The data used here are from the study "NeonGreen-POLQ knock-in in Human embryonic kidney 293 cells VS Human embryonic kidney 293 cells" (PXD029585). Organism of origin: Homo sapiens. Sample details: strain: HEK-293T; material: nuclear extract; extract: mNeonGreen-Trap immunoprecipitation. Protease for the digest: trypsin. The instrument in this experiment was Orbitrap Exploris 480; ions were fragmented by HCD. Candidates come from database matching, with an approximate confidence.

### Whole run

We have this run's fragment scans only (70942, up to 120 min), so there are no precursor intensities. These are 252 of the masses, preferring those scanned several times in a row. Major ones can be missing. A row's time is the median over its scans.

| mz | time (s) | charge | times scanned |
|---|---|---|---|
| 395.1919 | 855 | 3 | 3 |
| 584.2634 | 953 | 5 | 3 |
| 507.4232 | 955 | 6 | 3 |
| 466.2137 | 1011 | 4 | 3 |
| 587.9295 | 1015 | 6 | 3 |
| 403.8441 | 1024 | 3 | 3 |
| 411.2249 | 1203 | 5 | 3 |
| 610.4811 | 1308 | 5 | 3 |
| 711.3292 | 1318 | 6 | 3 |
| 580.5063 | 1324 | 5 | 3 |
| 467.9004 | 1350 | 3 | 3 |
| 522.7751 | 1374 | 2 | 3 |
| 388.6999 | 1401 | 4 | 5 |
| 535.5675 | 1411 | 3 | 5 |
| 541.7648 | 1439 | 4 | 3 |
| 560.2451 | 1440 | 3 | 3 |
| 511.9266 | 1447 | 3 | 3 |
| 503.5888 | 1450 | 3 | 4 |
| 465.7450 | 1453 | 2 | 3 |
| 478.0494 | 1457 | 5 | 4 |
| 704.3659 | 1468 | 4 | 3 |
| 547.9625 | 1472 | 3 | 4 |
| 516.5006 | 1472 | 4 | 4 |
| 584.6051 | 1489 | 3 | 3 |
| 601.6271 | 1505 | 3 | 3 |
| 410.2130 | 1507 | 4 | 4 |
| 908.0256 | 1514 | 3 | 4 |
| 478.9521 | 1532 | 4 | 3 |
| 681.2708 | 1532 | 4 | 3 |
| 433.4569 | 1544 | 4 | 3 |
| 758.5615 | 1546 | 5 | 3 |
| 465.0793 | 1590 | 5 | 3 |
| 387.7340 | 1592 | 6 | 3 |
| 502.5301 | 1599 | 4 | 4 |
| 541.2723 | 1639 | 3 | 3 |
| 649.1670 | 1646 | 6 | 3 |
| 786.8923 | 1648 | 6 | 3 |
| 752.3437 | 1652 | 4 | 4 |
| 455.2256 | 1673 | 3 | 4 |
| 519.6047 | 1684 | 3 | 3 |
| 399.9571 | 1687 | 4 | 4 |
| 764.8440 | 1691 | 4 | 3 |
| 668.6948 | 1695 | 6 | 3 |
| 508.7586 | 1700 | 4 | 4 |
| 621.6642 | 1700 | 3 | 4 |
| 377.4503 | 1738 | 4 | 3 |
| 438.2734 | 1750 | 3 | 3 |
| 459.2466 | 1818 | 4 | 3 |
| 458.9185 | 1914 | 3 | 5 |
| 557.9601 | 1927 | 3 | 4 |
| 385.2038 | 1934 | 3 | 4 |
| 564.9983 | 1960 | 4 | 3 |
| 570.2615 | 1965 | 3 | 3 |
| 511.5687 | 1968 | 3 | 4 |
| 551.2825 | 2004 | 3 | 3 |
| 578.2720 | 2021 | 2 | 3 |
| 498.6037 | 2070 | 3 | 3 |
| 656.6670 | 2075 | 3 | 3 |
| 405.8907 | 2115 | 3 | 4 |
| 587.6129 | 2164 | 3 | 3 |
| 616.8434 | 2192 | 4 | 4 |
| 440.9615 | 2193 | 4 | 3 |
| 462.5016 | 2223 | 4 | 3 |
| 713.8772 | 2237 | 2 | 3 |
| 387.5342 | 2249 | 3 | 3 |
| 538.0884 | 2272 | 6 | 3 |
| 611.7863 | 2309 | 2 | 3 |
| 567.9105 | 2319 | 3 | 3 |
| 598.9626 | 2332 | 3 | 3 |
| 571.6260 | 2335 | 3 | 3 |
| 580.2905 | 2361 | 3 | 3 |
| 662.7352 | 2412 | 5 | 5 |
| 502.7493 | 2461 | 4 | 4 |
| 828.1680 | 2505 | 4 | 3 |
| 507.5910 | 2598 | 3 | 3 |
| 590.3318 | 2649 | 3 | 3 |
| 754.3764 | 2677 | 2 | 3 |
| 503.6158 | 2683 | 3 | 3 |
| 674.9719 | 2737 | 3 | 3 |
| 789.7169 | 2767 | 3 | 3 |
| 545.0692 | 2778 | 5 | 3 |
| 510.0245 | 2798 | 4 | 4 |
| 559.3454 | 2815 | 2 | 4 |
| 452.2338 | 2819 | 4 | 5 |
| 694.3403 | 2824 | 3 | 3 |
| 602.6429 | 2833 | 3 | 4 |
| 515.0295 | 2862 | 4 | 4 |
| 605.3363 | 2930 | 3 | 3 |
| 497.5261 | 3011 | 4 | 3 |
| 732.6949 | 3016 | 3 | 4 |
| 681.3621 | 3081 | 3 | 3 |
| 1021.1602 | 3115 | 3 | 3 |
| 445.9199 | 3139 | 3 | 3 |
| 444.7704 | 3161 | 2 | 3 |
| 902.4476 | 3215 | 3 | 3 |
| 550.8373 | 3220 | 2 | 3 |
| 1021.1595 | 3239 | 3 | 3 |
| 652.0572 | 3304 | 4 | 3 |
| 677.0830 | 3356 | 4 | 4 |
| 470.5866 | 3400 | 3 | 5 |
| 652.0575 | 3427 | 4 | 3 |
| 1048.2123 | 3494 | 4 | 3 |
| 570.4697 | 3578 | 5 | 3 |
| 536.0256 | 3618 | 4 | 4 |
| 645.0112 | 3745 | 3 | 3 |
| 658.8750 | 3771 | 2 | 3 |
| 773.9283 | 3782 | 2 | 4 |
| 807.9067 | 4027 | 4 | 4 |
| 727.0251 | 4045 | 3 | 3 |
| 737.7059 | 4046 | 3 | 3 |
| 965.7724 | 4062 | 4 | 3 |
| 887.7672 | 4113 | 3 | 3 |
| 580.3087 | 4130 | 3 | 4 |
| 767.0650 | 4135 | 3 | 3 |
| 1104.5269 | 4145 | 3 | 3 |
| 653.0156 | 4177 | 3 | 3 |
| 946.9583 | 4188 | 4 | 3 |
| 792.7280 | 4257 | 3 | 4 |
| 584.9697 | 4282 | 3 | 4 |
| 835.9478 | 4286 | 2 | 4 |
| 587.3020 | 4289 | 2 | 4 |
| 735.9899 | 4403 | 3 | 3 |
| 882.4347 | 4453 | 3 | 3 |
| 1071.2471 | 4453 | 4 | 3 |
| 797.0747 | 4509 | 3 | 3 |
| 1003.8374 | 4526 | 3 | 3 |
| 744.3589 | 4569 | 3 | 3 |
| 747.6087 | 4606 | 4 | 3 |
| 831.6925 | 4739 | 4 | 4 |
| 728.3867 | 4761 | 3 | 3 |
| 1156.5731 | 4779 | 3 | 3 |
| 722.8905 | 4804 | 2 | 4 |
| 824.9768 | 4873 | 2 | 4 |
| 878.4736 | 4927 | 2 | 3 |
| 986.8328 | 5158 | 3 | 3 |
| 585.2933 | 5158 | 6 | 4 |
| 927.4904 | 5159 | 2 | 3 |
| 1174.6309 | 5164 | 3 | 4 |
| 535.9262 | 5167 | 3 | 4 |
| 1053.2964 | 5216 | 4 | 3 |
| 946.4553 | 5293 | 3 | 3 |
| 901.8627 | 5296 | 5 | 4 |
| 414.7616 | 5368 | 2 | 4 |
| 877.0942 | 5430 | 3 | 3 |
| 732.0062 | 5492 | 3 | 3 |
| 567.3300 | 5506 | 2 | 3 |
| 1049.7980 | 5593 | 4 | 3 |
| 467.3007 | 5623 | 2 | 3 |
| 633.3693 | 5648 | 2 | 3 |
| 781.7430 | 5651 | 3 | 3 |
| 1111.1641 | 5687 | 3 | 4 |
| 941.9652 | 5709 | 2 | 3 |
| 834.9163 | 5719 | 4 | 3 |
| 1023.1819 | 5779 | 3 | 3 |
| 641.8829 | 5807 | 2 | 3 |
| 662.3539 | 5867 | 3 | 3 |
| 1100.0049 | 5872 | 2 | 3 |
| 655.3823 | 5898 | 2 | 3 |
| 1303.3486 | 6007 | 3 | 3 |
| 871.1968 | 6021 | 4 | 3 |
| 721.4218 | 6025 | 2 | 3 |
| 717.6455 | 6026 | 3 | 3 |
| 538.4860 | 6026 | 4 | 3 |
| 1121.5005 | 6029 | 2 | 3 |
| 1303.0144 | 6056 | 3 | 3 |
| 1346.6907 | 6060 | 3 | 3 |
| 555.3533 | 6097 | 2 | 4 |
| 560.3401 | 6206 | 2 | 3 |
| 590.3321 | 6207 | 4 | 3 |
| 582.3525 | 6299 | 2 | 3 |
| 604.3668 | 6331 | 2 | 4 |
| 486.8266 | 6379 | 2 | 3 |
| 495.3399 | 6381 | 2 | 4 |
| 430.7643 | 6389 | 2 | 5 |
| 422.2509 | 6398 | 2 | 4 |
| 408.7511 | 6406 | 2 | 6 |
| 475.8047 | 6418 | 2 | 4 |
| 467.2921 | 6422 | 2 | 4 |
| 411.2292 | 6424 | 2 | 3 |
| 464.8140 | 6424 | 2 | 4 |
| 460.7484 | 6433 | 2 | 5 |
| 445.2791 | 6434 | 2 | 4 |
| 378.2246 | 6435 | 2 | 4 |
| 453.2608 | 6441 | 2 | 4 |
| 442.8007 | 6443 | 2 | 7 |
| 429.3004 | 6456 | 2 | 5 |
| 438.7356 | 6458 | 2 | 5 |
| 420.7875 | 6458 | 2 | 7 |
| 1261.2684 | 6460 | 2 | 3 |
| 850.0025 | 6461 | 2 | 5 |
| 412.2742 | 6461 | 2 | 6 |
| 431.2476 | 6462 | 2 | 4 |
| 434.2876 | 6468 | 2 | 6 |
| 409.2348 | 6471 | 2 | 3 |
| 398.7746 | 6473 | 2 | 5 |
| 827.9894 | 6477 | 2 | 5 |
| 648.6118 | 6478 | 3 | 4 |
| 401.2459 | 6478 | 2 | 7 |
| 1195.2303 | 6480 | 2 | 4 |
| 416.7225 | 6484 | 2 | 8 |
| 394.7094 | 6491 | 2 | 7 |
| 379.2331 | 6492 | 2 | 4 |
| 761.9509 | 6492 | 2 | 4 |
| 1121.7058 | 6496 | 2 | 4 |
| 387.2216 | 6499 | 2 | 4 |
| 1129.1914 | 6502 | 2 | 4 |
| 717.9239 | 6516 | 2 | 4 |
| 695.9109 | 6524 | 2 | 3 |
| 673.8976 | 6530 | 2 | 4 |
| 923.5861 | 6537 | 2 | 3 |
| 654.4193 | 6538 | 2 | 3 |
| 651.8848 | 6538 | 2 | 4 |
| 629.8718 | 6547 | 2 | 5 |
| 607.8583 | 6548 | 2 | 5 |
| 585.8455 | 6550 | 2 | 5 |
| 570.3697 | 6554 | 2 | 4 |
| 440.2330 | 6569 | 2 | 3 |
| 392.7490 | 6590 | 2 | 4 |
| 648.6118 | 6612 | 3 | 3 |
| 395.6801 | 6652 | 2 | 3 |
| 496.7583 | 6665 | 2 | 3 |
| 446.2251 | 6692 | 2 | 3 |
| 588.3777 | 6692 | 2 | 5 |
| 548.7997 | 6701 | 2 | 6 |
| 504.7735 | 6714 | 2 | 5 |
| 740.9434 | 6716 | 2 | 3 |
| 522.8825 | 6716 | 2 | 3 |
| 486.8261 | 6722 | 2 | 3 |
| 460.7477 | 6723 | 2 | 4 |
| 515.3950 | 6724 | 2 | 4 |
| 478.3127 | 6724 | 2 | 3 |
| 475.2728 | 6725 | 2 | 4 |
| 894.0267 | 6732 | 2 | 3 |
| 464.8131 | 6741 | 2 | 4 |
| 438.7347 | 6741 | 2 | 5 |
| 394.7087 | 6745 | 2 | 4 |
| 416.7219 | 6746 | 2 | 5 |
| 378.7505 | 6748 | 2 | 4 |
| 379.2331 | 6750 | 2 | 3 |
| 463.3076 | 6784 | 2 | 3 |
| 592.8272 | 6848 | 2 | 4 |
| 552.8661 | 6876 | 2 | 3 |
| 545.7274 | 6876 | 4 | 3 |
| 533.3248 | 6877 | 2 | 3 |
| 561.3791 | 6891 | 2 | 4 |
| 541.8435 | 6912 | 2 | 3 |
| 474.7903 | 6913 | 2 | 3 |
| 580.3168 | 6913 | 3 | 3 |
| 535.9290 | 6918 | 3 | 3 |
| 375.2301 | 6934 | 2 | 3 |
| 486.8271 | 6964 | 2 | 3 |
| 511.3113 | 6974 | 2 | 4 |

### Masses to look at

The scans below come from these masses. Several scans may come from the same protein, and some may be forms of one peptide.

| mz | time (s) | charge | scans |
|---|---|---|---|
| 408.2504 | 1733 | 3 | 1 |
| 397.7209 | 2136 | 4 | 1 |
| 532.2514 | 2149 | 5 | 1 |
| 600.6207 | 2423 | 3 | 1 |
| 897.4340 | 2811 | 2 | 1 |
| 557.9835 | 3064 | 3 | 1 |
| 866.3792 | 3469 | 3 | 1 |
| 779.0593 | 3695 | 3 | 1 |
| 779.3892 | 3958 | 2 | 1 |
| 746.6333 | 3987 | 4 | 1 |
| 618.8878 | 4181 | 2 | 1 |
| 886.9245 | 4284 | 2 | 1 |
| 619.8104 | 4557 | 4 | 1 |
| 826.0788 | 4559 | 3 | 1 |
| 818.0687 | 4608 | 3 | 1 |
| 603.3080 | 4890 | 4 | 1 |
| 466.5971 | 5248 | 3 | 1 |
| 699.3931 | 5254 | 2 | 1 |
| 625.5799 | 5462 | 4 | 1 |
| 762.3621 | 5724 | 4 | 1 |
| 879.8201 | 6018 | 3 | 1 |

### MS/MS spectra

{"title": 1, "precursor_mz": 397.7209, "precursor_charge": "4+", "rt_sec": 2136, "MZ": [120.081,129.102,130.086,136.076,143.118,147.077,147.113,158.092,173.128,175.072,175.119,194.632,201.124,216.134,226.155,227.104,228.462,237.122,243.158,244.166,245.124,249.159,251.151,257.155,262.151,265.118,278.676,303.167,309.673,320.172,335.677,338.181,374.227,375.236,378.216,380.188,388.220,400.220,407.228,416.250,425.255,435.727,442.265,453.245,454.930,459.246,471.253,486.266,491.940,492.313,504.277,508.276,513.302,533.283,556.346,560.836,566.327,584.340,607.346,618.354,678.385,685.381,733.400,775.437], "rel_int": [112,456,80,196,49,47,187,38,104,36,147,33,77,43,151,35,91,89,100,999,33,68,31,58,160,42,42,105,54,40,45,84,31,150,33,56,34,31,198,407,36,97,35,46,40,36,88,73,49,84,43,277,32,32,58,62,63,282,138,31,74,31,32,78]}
Leading candidate: SLHPIHQGITELSR - 99%
What each peak is:
ion	m/z
b7(2+)	407.228
y2	262.151
y3	375.236
y1	175.119
y5(2+)	303.167
a2	173.128
b8(2+)	435.727
b3	338.181
y7	775.437
b2	201.124
y4-H2O	486.266
y4	504.277
b3-H2O	320.172
y1-NH3	158.092
y7(2+)	388.220
y2-NH3	245.124
PIHQG internal	533.283
b6	685.381
QGIT internal	400.220

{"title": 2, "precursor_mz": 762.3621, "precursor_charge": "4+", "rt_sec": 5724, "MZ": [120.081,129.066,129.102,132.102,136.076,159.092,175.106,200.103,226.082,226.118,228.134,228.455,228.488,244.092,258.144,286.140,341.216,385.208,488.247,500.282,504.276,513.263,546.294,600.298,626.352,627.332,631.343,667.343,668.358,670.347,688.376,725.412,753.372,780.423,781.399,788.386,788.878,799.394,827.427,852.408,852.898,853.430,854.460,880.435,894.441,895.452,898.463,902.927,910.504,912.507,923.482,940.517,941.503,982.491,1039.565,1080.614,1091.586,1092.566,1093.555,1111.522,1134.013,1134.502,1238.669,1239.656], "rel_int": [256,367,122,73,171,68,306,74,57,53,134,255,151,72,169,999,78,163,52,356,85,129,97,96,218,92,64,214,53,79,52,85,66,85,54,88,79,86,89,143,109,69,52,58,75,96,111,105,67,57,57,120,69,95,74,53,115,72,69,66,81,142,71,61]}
Leading candidate: SREWDMEALRSTLQTMESDIYTEVR - 90%
What each peak is:
ion	m/z
y5	667.343
Y immonium	136.076
b14(2+)	852.408
b15(2+)	902.927
y7	895.452
y8	982.491
b13(2+)	788.386
y4	504.276
y6	780.423
b19(2+)	1134.013
W immonium	159.092
y9	1111.522

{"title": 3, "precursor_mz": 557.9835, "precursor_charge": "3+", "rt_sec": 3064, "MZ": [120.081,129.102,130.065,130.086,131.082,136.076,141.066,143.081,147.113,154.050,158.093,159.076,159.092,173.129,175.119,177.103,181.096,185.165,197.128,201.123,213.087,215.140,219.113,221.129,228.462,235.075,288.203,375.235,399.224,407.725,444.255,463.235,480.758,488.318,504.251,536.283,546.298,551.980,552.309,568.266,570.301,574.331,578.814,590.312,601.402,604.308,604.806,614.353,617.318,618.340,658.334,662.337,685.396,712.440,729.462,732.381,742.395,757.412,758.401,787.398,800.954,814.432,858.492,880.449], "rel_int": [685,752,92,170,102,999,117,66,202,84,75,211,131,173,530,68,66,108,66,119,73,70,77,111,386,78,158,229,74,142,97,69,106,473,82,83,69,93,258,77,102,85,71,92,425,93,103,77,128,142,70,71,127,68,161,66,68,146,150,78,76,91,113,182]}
Leading candidate: ASLREKEEQLLSLR - 99%
What each peak is:
ion	m/z
y1	175.119
y4	488.318
y5	601.402
p-NH3(3+)	552.309
y3	375.235
b2	159.076
y6	729.462
y2	288.203
b7(2+)	407.725
b6	685.396
b2-H2O	141.066
a2	131.082
p-H2O(3+)	551.980
y13(2+)	800.954
y1-NH3	158.093
b8-H2O(2+)	463.235
y6-NH3	712.440

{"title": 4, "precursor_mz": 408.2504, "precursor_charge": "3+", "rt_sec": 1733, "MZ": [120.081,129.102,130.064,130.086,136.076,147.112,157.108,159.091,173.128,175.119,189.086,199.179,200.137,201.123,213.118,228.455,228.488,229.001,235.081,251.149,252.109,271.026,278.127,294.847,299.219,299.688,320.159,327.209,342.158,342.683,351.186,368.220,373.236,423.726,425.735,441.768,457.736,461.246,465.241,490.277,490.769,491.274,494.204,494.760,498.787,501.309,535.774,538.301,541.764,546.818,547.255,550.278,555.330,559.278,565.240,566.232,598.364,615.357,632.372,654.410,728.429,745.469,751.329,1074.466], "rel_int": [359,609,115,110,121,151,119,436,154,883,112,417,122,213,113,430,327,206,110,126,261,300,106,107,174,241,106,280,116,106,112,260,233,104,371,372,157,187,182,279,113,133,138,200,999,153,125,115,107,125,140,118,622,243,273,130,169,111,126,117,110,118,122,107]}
Leading candidate: ILNHLSTLRR - 99%
What each peak is:
ion	m/z
y8(2+)	498.787
y1	175.119
y9(2+)	555.330
a2	199.179
y7(2+)	441.768
y8-NH3(2+)	490.277
y6(2+)	373.236
b4-NH3	461.246
y5	632.372
y9-NH3(2+)	546.818
y1-H2O	157.108
y6	745.469
y5-NH3	615.357
y6-NH3	728.429
y7(3+)	294.847

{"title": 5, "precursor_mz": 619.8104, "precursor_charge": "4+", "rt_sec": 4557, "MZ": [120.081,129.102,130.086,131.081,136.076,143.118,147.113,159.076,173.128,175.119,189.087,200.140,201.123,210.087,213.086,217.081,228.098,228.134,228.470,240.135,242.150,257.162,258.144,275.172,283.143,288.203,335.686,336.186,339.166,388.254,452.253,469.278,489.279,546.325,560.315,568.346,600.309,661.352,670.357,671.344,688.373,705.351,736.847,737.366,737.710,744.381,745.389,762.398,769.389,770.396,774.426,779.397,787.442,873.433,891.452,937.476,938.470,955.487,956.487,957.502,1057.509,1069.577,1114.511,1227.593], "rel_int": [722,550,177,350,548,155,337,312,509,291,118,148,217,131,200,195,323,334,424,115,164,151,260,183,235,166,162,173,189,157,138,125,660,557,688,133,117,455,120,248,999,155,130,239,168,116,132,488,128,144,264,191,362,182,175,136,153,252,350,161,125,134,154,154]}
Leading candidate: ASSLSEELKHFADGLETDGTLQK - 90%
What each peak is:
ion	m/z
F immonium	120.081
y5	546.325
y1-H2O	129.102
y7	762.398
y6	661.352
a2	131.081
y1	147.113
b3-H2O	228.098
b2	159.076
y2-NH3	258.144
y2	275.172
y8-H2O	873.433
y1-NH3	130.086
y8	891.452
y3	388.254
y2-H2O	257.162
b14(2+)	736.847
y20(3+)	744.381

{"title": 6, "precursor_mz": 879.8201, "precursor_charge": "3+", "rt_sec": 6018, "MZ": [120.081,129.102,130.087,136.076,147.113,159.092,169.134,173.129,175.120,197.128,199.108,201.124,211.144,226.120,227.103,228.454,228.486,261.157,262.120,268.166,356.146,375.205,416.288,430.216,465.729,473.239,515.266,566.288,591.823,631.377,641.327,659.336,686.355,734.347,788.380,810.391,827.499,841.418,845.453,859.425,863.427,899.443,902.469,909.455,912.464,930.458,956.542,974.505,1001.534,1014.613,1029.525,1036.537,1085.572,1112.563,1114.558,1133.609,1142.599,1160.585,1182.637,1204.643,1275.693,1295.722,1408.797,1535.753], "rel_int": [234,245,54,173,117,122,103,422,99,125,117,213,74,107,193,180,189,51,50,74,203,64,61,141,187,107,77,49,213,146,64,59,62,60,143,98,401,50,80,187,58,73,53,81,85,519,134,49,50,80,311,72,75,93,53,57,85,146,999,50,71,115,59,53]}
Leading candidate: TVPVFESVEAAVLLPEEPVSQLGVK - 90%
What each peak is:
ion	m/z
y11	1182.637
a2	173.129
y8	827.499
y1-H2O	129.102
F immonium	120.081
y11(2+)	591.823
b2	201.124
PEE internal	356.146
y6	631.377
y9	956.542
y1	147.113
y12	1295.722
PVFE internal	473.239
b11-H2O	1112.563
y4	416.288
PVFESV internal	659.336
y13	1408.797
y1-NH3	130.087

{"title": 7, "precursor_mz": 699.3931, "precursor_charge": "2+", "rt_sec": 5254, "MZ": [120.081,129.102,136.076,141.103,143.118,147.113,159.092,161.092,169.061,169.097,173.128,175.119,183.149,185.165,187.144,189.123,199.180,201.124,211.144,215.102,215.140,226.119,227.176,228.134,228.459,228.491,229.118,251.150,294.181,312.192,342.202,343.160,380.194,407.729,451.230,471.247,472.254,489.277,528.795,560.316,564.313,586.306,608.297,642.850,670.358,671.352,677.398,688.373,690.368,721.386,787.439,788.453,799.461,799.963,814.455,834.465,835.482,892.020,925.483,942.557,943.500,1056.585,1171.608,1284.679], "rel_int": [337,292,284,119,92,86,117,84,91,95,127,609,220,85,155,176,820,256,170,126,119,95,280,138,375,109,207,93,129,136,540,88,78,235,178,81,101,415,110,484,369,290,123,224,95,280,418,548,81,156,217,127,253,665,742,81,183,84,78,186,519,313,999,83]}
Leading candidate: LIDLEHLLFER - 99%
What each peak is:
ion	m/z
y9	1171.608
a2	199.180
y6	814.455
y1	175.119
b3	342.202
y7	943.500
y5	677.398
y4	564.313
F immonium	120.081
y8	1056.585
y9(2+)	586.306
b2	227.176
ID-CO internal	201.124
y6(2+)	407.729
y10(2+)	642.850
ID internal	229.118
y3	451.230
b6	721.386
y8(2+)	528.795
y7(2+)	472.254
HL internal	251.150
y10	1284.679
b7	834.465
IDLE internal	471.247
LEH internal	380.194
y7-H2O	925.483

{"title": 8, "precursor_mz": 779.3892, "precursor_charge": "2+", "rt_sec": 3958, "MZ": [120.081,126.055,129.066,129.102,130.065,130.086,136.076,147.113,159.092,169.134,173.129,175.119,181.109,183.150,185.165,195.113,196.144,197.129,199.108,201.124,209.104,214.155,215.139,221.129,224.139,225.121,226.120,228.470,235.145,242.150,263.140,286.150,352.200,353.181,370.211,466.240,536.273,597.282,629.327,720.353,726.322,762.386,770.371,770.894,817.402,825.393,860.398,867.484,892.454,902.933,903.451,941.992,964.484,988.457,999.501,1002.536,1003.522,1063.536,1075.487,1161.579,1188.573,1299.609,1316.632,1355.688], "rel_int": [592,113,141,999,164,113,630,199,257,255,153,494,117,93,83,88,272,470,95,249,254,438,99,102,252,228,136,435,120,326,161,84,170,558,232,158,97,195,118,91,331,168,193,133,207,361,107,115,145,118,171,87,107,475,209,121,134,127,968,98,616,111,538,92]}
Leading candidate: QLQLSYVEMYQR - 99%
What each peak is:
ion	m/z
y8	1075.487
Y immonium	136.076
y9	1188.573
b3-NH3	353.181
y10	1316.632
y1	175.119
y7	988.457
a2	214.155
y6	825.393
y5	726.322
b2	242.150
b2-H2O	224.139
LS internal	201.124
b3	370.211
b2-NH3	225.121
y4	597.282
b3-H2O	352.200
YV internal	263.140
y3	466.240
LS-CO internal	173.129
YV-CO internal	235.145
y10-NH3	1299.609
y2-NH3	286.150

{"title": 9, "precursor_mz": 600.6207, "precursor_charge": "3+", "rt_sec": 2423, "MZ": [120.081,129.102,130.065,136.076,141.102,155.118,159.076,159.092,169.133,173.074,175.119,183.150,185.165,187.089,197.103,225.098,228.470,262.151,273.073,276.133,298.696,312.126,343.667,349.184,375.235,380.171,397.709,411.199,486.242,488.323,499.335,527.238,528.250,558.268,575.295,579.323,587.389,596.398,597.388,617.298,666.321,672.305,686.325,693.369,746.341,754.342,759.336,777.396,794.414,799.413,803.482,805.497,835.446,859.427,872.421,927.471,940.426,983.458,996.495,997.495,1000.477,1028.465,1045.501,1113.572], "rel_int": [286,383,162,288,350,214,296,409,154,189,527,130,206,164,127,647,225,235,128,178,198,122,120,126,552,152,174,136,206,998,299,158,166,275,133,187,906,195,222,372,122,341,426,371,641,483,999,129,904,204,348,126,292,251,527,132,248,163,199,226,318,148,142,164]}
Leading candidate: AGDRQPEWLEEQQGR picked at isotope +1 - 90%
What each peak is:
ion	m/z
y6	746.341
y1	175.119
b7	754.342
W immonium	159.092
y5	617.298
y7	859.427
b8	940.426
b5	528.250
y8-NH3	1028.465
y8	1045.501

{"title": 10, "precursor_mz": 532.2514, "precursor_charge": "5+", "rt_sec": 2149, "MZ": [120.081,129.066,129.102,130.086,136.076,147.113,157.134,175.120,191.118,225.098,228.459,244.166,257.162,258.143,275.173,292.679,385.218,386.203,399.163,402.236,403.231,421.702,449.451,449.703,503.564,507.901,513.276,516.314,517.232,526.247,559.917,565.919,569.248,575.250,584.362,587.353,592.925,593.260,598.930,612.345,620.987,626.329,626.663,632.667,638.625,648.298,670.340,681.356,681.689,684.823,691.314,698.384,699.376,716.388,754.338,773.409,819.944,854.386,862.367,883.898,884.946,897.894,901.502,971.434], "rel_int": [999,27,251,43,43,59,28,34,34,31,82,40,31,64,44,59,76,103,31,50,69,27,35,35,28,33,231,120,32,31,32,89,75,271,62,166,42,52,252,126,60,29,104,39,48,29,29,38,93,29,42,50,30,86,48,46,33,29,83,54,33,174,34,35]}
Leading candidate: SDSHGPKEDGGFRHSEAFEALQQK - 90%
What each peak is:
ion	m/z
F immonium	120.081
b16(3+)	575.250
b17(3+)	598.930
y1-H2O	129.102
b17(2+)	897.894
y5	587.353
y4	516.314
y3-NH3	386.203
y6	716.388
b16(2+)	862.367
y3-H2O	385.218
y3	403.231
y2-NH3	258.143
y1	147.113
y6-H2O	698.384
b14(2+)	754.338
y2	275.173
y1-NH3	130.086
b7-H2O	691.314
b18(2+)	971.434
SH internal	225.098
y2-H2O	257.162
y6-NH3	699.376

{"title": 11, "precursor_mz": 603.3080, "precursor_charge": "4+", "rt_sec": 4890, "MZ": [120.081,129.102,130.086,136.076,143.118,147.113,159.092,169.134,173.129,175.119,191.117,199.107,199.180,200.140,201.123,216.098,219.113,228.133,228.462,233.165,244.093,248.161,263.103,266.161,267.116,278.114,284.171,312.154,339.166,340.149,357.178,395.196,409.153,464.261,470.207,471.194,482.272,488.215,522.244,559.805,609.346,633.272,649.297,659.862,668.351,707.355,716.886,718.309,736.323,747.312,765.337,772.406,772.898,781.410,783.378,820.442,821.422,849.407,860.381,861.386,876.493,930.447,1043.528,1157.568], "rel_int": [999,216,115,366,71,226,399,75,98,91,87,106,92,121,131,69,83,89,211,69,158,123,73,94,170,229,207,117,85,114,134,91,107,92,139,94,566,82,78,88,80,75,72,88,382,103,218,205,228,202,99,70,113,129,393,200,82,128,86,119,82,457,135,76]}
Leading candidate: ERDFTSLENTVEERLTELTK - 90%
What each peak is:
ion	m/z
F immonium	120.081
b6	736.323
y1	147.113
y12(2+)	716.886
y1-H2O	129.102
b6-H2O	718.309
y13(2+)	781.410
b7	849.407
y2	248.161
y1-NH3	130.086
y13-NH3(2+)	772.898
y9(2+)	559.805
y11(2+)	659.862
y10(2+)	609.346
b5	649.297
y13-H2O(2+)	772.406
Further peaks fit a co-eluting peptide: QDIMYNLFDWPTHK [z=3] - b2 244.093, y2 284.171, b3 357.178, y4 482.272, b4 488.215, y5 668.351, y6 783.378, y7 930.447, y8 1043.528, y9 1157.568

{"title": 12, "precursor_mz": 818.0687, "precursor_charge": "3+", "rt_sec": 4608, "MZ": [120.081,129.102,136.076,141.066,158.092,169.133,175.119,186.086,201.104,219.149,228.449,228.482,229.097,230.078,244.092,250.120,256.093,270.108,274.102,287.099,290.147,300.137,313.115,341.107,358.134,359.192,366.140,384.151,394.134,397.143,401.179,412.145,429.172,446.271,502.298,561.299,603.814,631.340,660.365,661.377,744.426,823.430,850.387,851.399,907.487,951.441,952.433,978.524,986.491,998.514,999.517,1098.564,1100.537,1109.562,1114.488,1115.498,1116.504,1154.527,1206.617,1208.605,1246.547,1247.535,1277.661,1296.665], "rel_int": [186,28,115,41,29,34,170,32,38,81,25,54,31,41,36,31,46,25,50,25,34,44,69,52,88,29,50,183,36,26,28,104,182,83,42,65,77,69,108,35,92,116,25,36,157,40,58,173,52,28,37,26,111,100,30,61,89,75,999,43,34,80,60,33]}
Leading candidate: QQNEKEPQTKLHQQFEM(ox)YK picked at isotope +2 - 60%
What each peak is:
ion	m/z
F immonium	120.081
Y immonium	136.076
y1-H2O	129.102

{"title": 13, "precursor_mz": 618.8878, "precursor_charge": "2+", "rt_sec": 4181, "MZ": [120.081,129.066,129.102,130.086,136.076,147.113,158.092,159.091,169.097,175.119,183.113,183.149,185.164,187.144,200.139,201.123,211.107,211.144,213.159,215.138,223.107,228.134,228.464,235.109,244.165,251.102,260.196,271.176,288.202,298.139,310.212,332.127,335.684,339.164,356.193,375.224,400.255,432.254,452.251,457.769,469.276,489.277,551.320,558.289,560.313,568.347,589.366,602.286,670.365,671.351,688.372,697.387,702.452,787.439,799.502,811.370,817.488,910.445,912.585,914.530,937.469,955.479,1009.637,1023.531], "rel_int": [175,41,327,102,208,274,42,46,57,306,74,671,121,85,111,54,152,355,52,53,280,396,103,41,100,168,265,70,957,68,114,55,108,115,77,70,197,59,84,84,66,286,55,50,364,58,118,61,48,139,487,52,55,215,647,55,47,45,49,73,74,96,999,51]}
Leading candidate: VQPLPISTIIR - 99%
What each peak is:
ion	m/z
y9	1009.637
y2	288.202
y7	799.502
b2	228.134
y1	175.119
y7(2+)	400.255
b2-NH3	211.107
y5	589.366
a2	200.139
y2-NH3	271.176
y6	702.452
y8	912.585
y1-NH3	158.092

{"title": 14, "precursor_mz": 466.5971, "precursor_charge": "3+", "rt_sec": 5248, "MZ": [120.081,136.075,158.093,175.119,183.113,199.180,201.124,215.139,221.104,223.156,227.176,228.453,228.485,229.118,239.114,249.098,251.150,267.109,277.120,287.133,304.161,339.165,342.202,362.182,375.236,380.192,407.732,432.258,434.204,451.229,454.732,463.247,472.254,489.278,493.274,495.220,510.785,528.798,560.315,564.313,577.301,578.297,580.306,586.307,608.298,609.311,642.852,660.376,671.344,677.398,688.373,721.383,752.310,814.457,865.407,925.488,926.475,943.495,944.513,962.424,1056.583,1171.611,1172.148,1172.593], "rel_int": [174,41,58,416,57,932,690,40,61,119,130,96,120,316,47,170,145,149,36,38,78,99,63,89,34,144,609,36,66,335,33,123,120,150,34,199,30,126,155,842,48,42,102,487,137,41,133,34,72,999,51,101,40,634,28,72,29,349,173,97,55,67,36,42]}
Same neutral mass as scan 7, in a different charge state and at about the same time. Recurring here: that scan's y6(2+), y7, y7(2+), y8, y8(2+), y9, y9(2+) and y10(2+).
Leading candidate: LIDLEHLLFER - 99%
What each peak is:
ion	m/z
y5	677.398
a2	199.180
y4	564.313
ID-CO internal	201.124
y6	814.457
y6(2+)	407.732
y9(2+)	586.307
y1	175.119
y7	943.495
y3	451.229
ID internal	229.118
DLEH internal	495.220
F immonium	120.081
EH-H2O internal	249.098
EH internal	267.109
HL internal	251.150
LEH internal	380.192
y10(2+)	642.852
b2	227.176
y8(2+)	528.798
y7-H2O(2+)	463.247
y7(2+)	472.254
HL-CO internal	223.156
b6	721.383
LEH-H2O internal	362.182
y2	304.161
y7-H2O	925.488
y9	1171.611
y3-NH3	434.204
b3	342.202
y1-NH3	158.093
y8	1056.583
y9-H2O(2+)	577.301
EH-CO internal	239.114
y2-NH3	287.133
FE internal	277.120
y5-NH3	660.376
LEHL internal	493.274
y7-NH3	926.475

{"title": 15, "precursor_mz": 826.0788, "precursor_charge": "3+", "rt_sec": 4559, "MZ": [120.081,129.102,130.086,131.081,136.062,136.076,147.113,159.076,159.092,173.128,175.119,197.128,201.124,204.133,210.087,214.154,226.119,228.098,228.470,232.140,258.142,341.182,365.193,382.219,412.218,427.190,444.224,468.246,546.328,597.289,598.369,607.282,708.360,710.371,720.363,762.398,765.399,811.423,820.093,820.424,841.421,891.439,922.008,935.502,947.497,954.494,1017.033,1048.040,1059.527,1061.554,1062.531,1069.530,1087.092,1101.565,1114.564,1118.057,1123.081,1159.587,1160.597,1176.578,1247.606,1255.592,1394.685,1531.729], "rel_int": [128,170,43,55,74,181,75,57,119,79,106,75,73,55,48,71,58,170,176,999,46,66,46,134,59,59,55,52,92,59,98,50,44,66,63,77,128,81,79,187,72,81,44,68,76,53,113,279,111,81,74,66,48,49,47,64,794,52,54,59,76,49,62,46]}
The same neutral mass as scan 5, in a different charge state and at about the same time. Shared peaks include scan 5's b2, y1, y5, y7 and y8.
Leading candidate: ASSLSEELKHFADGLETDGTLQK - 99%
What each peak is:
ion	m/z
y1-H2O	129.102
b3-H2O	228.098
F immonium	120.081
y19(2+)	1059.527
y5	546.328
y8	891.439
y10	1061.554
y7	762.398
y12	1247.606
y1	147.113
b4-H2O	341.182
y13	1394.685
y11	1176.578
b2	159.076
a2	131.081
y21(2+)	1159.587
y14	1531.729
y2-NH3	258.142
y1-NH3	130.086

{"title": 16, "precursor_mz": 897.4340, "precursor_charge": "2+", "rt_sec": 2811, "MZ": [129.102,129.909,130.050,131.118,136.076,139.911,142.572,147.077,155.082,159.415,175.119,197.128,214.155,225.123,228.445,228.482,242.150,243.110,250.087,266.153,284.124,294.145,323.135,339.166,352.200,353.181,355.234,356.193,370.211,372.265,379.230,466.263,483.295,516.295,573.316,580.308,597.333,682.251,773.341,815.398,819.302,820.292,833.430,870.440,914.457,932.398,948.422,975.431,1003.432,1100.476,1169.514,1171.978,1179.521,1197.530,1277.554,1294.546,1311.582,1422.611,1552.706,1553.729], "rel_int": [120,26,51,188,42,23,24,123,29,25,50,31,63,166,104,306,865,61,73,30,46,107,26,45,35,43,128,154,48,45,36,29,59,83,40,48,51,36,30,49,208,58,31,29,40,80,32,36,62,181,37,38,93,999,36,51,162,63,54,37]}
Leading candidate: LQLQNPPAIHGSGSGSCQ - 99%
What each peak is:
ion	m/z
y13	1197.530
b2	242.150
y9	819.302
y12	1100.476
b2-NH3	225.123
y14	1311.582
LQN internal	356.193
b3	355.234
y1	147.077
y13-H2O	1179.521
PPAIH internal	516.295
y10	932.398
y2	250.087
y15-NH3	1422.611
a2	214.155
y11	1003.432
QN internal	243.110
b4	483.295
y16	1552.706
y1-NH3	130.050
y14-NH3	1294.546
b5	597.333
b17-H2O(2+)	815.398
b5-NH3	580.308
QLQ internal	370.211
PPAIHG internal	573.316
y8	682.251
b4-NH3	466.263

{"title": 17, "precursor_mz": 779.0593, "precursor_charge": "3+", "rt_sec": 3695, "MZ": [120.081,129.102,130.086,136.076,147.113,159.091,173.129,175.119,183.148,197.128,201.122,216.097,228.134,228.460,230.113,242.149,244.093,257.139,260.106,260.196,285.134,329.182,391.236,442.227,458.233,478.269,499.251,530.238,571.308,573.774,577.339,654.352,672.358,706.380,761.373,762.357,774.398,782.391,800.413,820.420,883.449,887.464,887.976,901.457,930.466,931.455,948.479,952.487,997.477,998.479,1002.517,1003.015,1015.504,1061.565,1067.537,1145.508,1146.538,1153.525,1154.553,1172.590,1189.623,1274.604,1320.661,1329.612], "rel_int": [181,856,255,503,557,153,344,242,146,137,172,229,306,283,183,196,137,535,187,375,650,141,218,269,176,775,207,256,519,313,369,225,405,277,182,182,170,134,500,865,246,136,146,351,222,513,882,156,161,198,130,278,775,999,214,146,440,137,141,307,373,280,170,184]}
Leading candidate: KAEELTQTNMQLQNEVSMLK - 99%
What each peak is:
ion	m/z
y9	1061.565
y8	948.479
y7	820.420
y1-H2O	129.102
y4	478.269
b9	1015.504
y1	147.113
b5	571.308
y8-NH3	931.455
b7	800.413
b10	1146.538
b6	672.358
y2	260.196
y10	1189.623
y5	577.339
b8	901.457
b10(2+)	573.774
y10-NH3	1172.590
b11	1274.604
y6	706.380
b8-H2O(2+)	442.227
y1-NH3	130.086
b8-H2O	883.449
TN internal	216.097
y8-H2O	930.466
y3	391.236
b9-H2O(2+)	499.251
b9-NH3	998.479
QL internal	242.149
MQ internal	260.106
TQ internal	230.113
y11	1320.661
b3	329.182
NE internal	244.093

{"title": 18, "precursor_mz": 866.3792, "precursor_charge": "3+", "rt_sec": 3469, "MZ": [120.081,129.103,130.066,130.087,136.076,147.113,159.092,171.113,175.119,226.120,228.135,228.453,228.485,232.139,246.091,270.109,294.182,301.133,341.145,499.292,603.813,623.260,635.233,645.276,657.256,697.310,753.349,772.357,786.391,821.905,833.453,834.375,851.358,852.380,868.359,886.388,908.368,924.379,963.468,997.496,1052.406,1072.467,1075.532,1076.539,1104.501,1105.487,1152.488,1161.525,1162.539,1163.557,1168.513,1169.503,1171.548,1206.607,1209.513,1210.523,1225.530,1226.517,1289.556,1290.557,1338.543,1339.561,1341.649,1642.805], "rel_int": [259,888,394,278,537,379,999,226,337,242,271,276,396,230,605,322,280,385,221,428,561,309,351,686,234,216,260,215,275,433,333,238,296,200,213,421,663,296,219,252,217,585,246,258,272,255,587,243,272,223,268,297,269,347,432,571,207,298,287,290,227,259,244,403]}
Leading candidate: unassigned

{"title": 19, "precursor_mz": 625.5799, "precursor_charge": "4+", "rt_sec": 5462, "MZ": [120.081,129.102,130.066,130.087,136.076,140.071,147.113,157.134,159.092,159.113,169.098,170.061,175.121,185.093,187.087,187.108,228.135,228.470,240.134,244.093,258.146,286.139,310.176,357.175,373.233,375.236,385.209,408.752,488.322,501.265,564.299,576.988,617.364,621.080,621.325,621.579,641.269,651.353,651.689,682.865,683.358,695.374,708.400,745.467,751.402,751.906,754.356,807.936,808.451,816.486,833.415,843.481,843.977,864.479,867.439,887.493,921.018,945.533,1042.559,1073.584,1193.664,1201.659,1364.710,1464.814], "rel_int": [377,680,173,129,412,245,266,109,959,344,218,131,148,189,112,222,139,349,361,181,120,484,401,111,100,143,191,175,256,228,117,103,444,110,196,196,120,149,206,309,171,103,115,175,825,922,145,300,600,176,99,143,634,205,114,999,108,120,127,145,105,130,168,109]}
Leading candidate: QTWDQLLLHYQQEAKEILSR - 99%
What each peak is:
ion	m/z
W immonium	159.092
y12(2+) M+1	751.906
y12(2+)	751.402
y5	617.364
Y immonium	136.076
y11(2+)	682.865
y13(2+)	807.936
y4	488.322
y12(3+)	501.265
y14(2+)	864.479
p-NH3(4+)	621.325
p-NH3(4+) M+1	621.579
y7	816.486
y7(2+)	408.752
y6	745.467
y11	1364.710
y1	175.121
y9	1073.584
b6-H2O	754.356
y3	375.236
y10	1201.659
y17(2+)	1042.559
y8	945.533
b5-H2O	641.269
b7-H2O	867.439
DQL internal	357.175
p-H2O(4+)	621.080
y15(2+)	921.018
y17(3+)	695.374
y6(2+)	373.233
b13-H2O(2+)	833.415

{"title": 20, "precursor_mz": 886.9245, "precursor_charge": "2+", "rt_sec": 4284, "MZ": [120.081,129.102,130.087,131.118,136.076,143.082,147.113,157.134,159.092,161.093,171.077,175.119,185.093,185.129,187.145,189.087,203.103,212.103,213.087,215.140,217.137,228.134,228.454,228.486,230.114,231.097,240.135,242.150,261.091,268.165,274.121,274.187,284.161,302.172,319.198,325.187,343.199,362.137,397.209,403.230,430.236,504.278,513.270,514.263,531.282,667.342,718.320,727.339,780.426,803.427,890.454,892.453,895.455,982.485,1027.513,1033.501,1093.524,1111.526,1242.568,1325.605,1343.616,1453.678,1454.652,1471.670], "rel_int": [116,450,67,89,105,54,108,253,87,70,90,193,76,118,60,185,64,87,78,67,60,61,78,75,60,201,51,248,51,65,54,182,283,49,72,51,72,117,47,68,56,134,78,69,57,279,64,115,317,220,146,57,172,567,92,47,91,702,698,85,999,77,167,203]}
Relative to scan 2, this peptide measures about 1273.58 Da lighter. The peaks in common include that scan's y4, y5, y6, y7, y8 and y9.
Leading candidate: STLQTMESDIYTEVR - 99%
What each peak is:
ion	m/z
y11	1343.616
y9	1111.526
y10	1242.568
y8	982.485
y6	780.426
b3-H2O	284.161
y5	667.342
LQ internal	242.150
y12	1471.670
TE internal	231.097
y1	175.119
b2	189.087
y2	274.187
y7	895.455
y12-NH3	1454.652
y4	504.278
TME internal	362.137
y12-H2O(2+)	727.339
Y immonium	136.076
y9-H2O	1093.524
b2-H2O	171.077
QT-H2O internal	212.103
y11-H2O	1325.605
b5-H2O	513.270
TE-H2O internal	213.087
TLQ internal	343.199
a2	161.093
y3	403.230
TL internal	215.140
TE-CO internal	203.103
TL-CO internal	187.145
QT internal	230.114
b5	531.282
ME internal	261.091
TLQ-H2O internal	325.187
b3	302.172

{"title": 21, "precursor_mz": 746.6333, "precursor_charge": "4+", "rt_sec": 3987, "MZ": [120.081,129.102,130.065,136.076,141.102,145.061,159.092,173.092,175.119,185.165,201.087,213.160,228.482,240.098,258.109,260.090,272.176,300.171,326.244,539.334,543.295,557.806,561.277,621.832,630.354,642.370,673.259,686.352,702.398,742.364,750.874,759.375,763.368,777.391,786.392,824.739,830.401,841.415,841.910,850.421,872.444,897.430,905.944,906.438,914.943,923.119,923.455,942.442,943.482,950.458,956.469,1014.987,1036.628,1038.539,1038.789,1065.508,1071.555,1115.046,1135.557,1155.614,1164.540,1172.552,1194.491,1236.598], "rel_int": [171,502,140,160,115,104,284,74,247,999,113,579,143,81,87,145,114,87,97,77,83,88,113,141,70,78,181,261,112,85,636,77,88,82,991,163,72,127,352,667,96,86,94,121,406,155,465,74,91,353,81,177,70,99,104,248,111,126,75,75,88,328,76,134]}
Leading candidate: VILWKDVTEAEQAEEQARQEEQVVR - 99%
What each peak is:
ion	m/z
a2	185.165
y13(2+)	786.392
y14(2+)	850.421
y12(2+)	750.874
b2	213.160
y15(2+)	914.943
y16(2+)	950.458
y14-NH3(2+)	841.910
y20(2+)	1172.552
W immonium	159.092
y11(2+)	686.352
y18(2+)	1065.508
y1	175.119
y17(2+)	1014.987
y21(3+)	824.739
y10(2+)	621.832
y21(2+)	1236.598
y14-H2O(2+)	841.415
y19(2+)	1115.046
y15-NH3(2+)	906.438
LW-CO internal	272.176
EA internal	201.087
b3	326.244
y15-H2O(2+)	905.944
y9(2+)	557.806
EQ internal	258.109
LW internal	300.171
LWKD internal	543.295
y13-H2O(2+)	777.391
EQ-H2O internal	240.098
EA-CO internal	173.092
y5	630.354

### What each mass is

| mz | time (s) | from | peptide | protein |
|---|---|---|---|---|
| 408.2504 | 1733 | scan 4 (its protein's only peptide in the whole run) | ILNHLSTLRR | TRIM26 (rests on one peptide) |
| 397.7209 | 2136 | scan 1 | SLHPIHQGITELSR | DSN1 |
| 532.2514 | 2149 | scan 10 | SDSHGPKEDGGFRHSEAFEALQQK | CKAP4 |
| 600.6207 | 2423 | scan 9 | AGDRQPEWLEEQQGR picked at isotope +1 | NUMA1 |
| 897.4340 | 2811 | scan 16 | LQLQNPPAIHGSGSGSCQ | DSN1 |
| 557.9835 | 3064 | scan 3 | ASLREKEEQLLSLR | LZTS3 |
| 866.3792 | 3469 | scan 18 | unassigned | - |
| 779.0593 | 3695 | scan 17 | KAEELTQTNMQLQNEVSMLK | CREB5 |
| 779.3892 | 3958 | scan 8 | QLQLSYVEMYQR | LZTS3 |
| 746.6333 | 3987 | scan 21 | VILWKDVTEAEQAEEQARQEEQVVR | TBL3 |
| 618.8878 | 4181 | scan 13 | VQPLPISTIIR | MSL2 |
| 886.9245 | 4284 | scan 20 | STLQTMESDIYTEVR | CKAP4 |
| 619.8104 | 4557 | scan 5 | ASSLSEELKHFADGLETDGTLQK | DSN1 |
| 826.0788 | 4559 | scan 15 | ASSLSEELKHFADGLETDGTLQK | DSN1 |
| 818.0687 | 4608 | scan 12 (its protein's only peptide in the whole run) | QQNEKEPQTKLHQQFEM(ox)YK picked at isotope +2 (uncertain) | RIMS2, if the peptide is right (rests on one peptide) |
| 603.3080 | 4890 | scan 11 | ERDFTSLENTVEERLTELTK | CKAP4 |
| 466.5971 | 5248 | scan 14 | LIDLEHLLFER | RNF168 |
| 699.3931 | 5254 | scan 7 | LIDLEHLLFER | RNF168 |
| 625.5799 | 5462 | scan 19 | QTWDQLLLHYQQEAKEILSR | DSN1 |
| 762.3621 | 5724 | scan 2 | SREWDMEALRSTLQTMESDIYTEVR | CKAP4 |
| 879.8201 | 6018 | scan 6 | TVPVFESVEAAVLLPEEPVSQLGVK | TBL3 |

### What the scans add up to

- Scans 1, 5, 15, 16 and 19: 4 peptides of Kinetochore-associated protein DSN1 homolog (DSN1, Q9H410). These scans cover residues 109-122, 168-190, 223-242 and 339-356 of its 356 residues.
- Scans 2, 10, 11 and 20: 4 peptides of Cytoskeleton-associated protein 4 (CKAP4, Q07065). These scans cover residues 227-246, 302-326 and 382-405 of its 602 residues.
- Scans 3 and 8: 2 peptides of Leucine zipper putative tumor suppressor 3 (LZTS3, O60299). These scans cover residues 482-495 and 618-629 of its 673 residues.
- Scans 6 and 21: 2 peptides of Transducin beta-like protein 3 (TBL3, Q12788). These scans cover residues 232-256 and 629-653 of its 808 residues.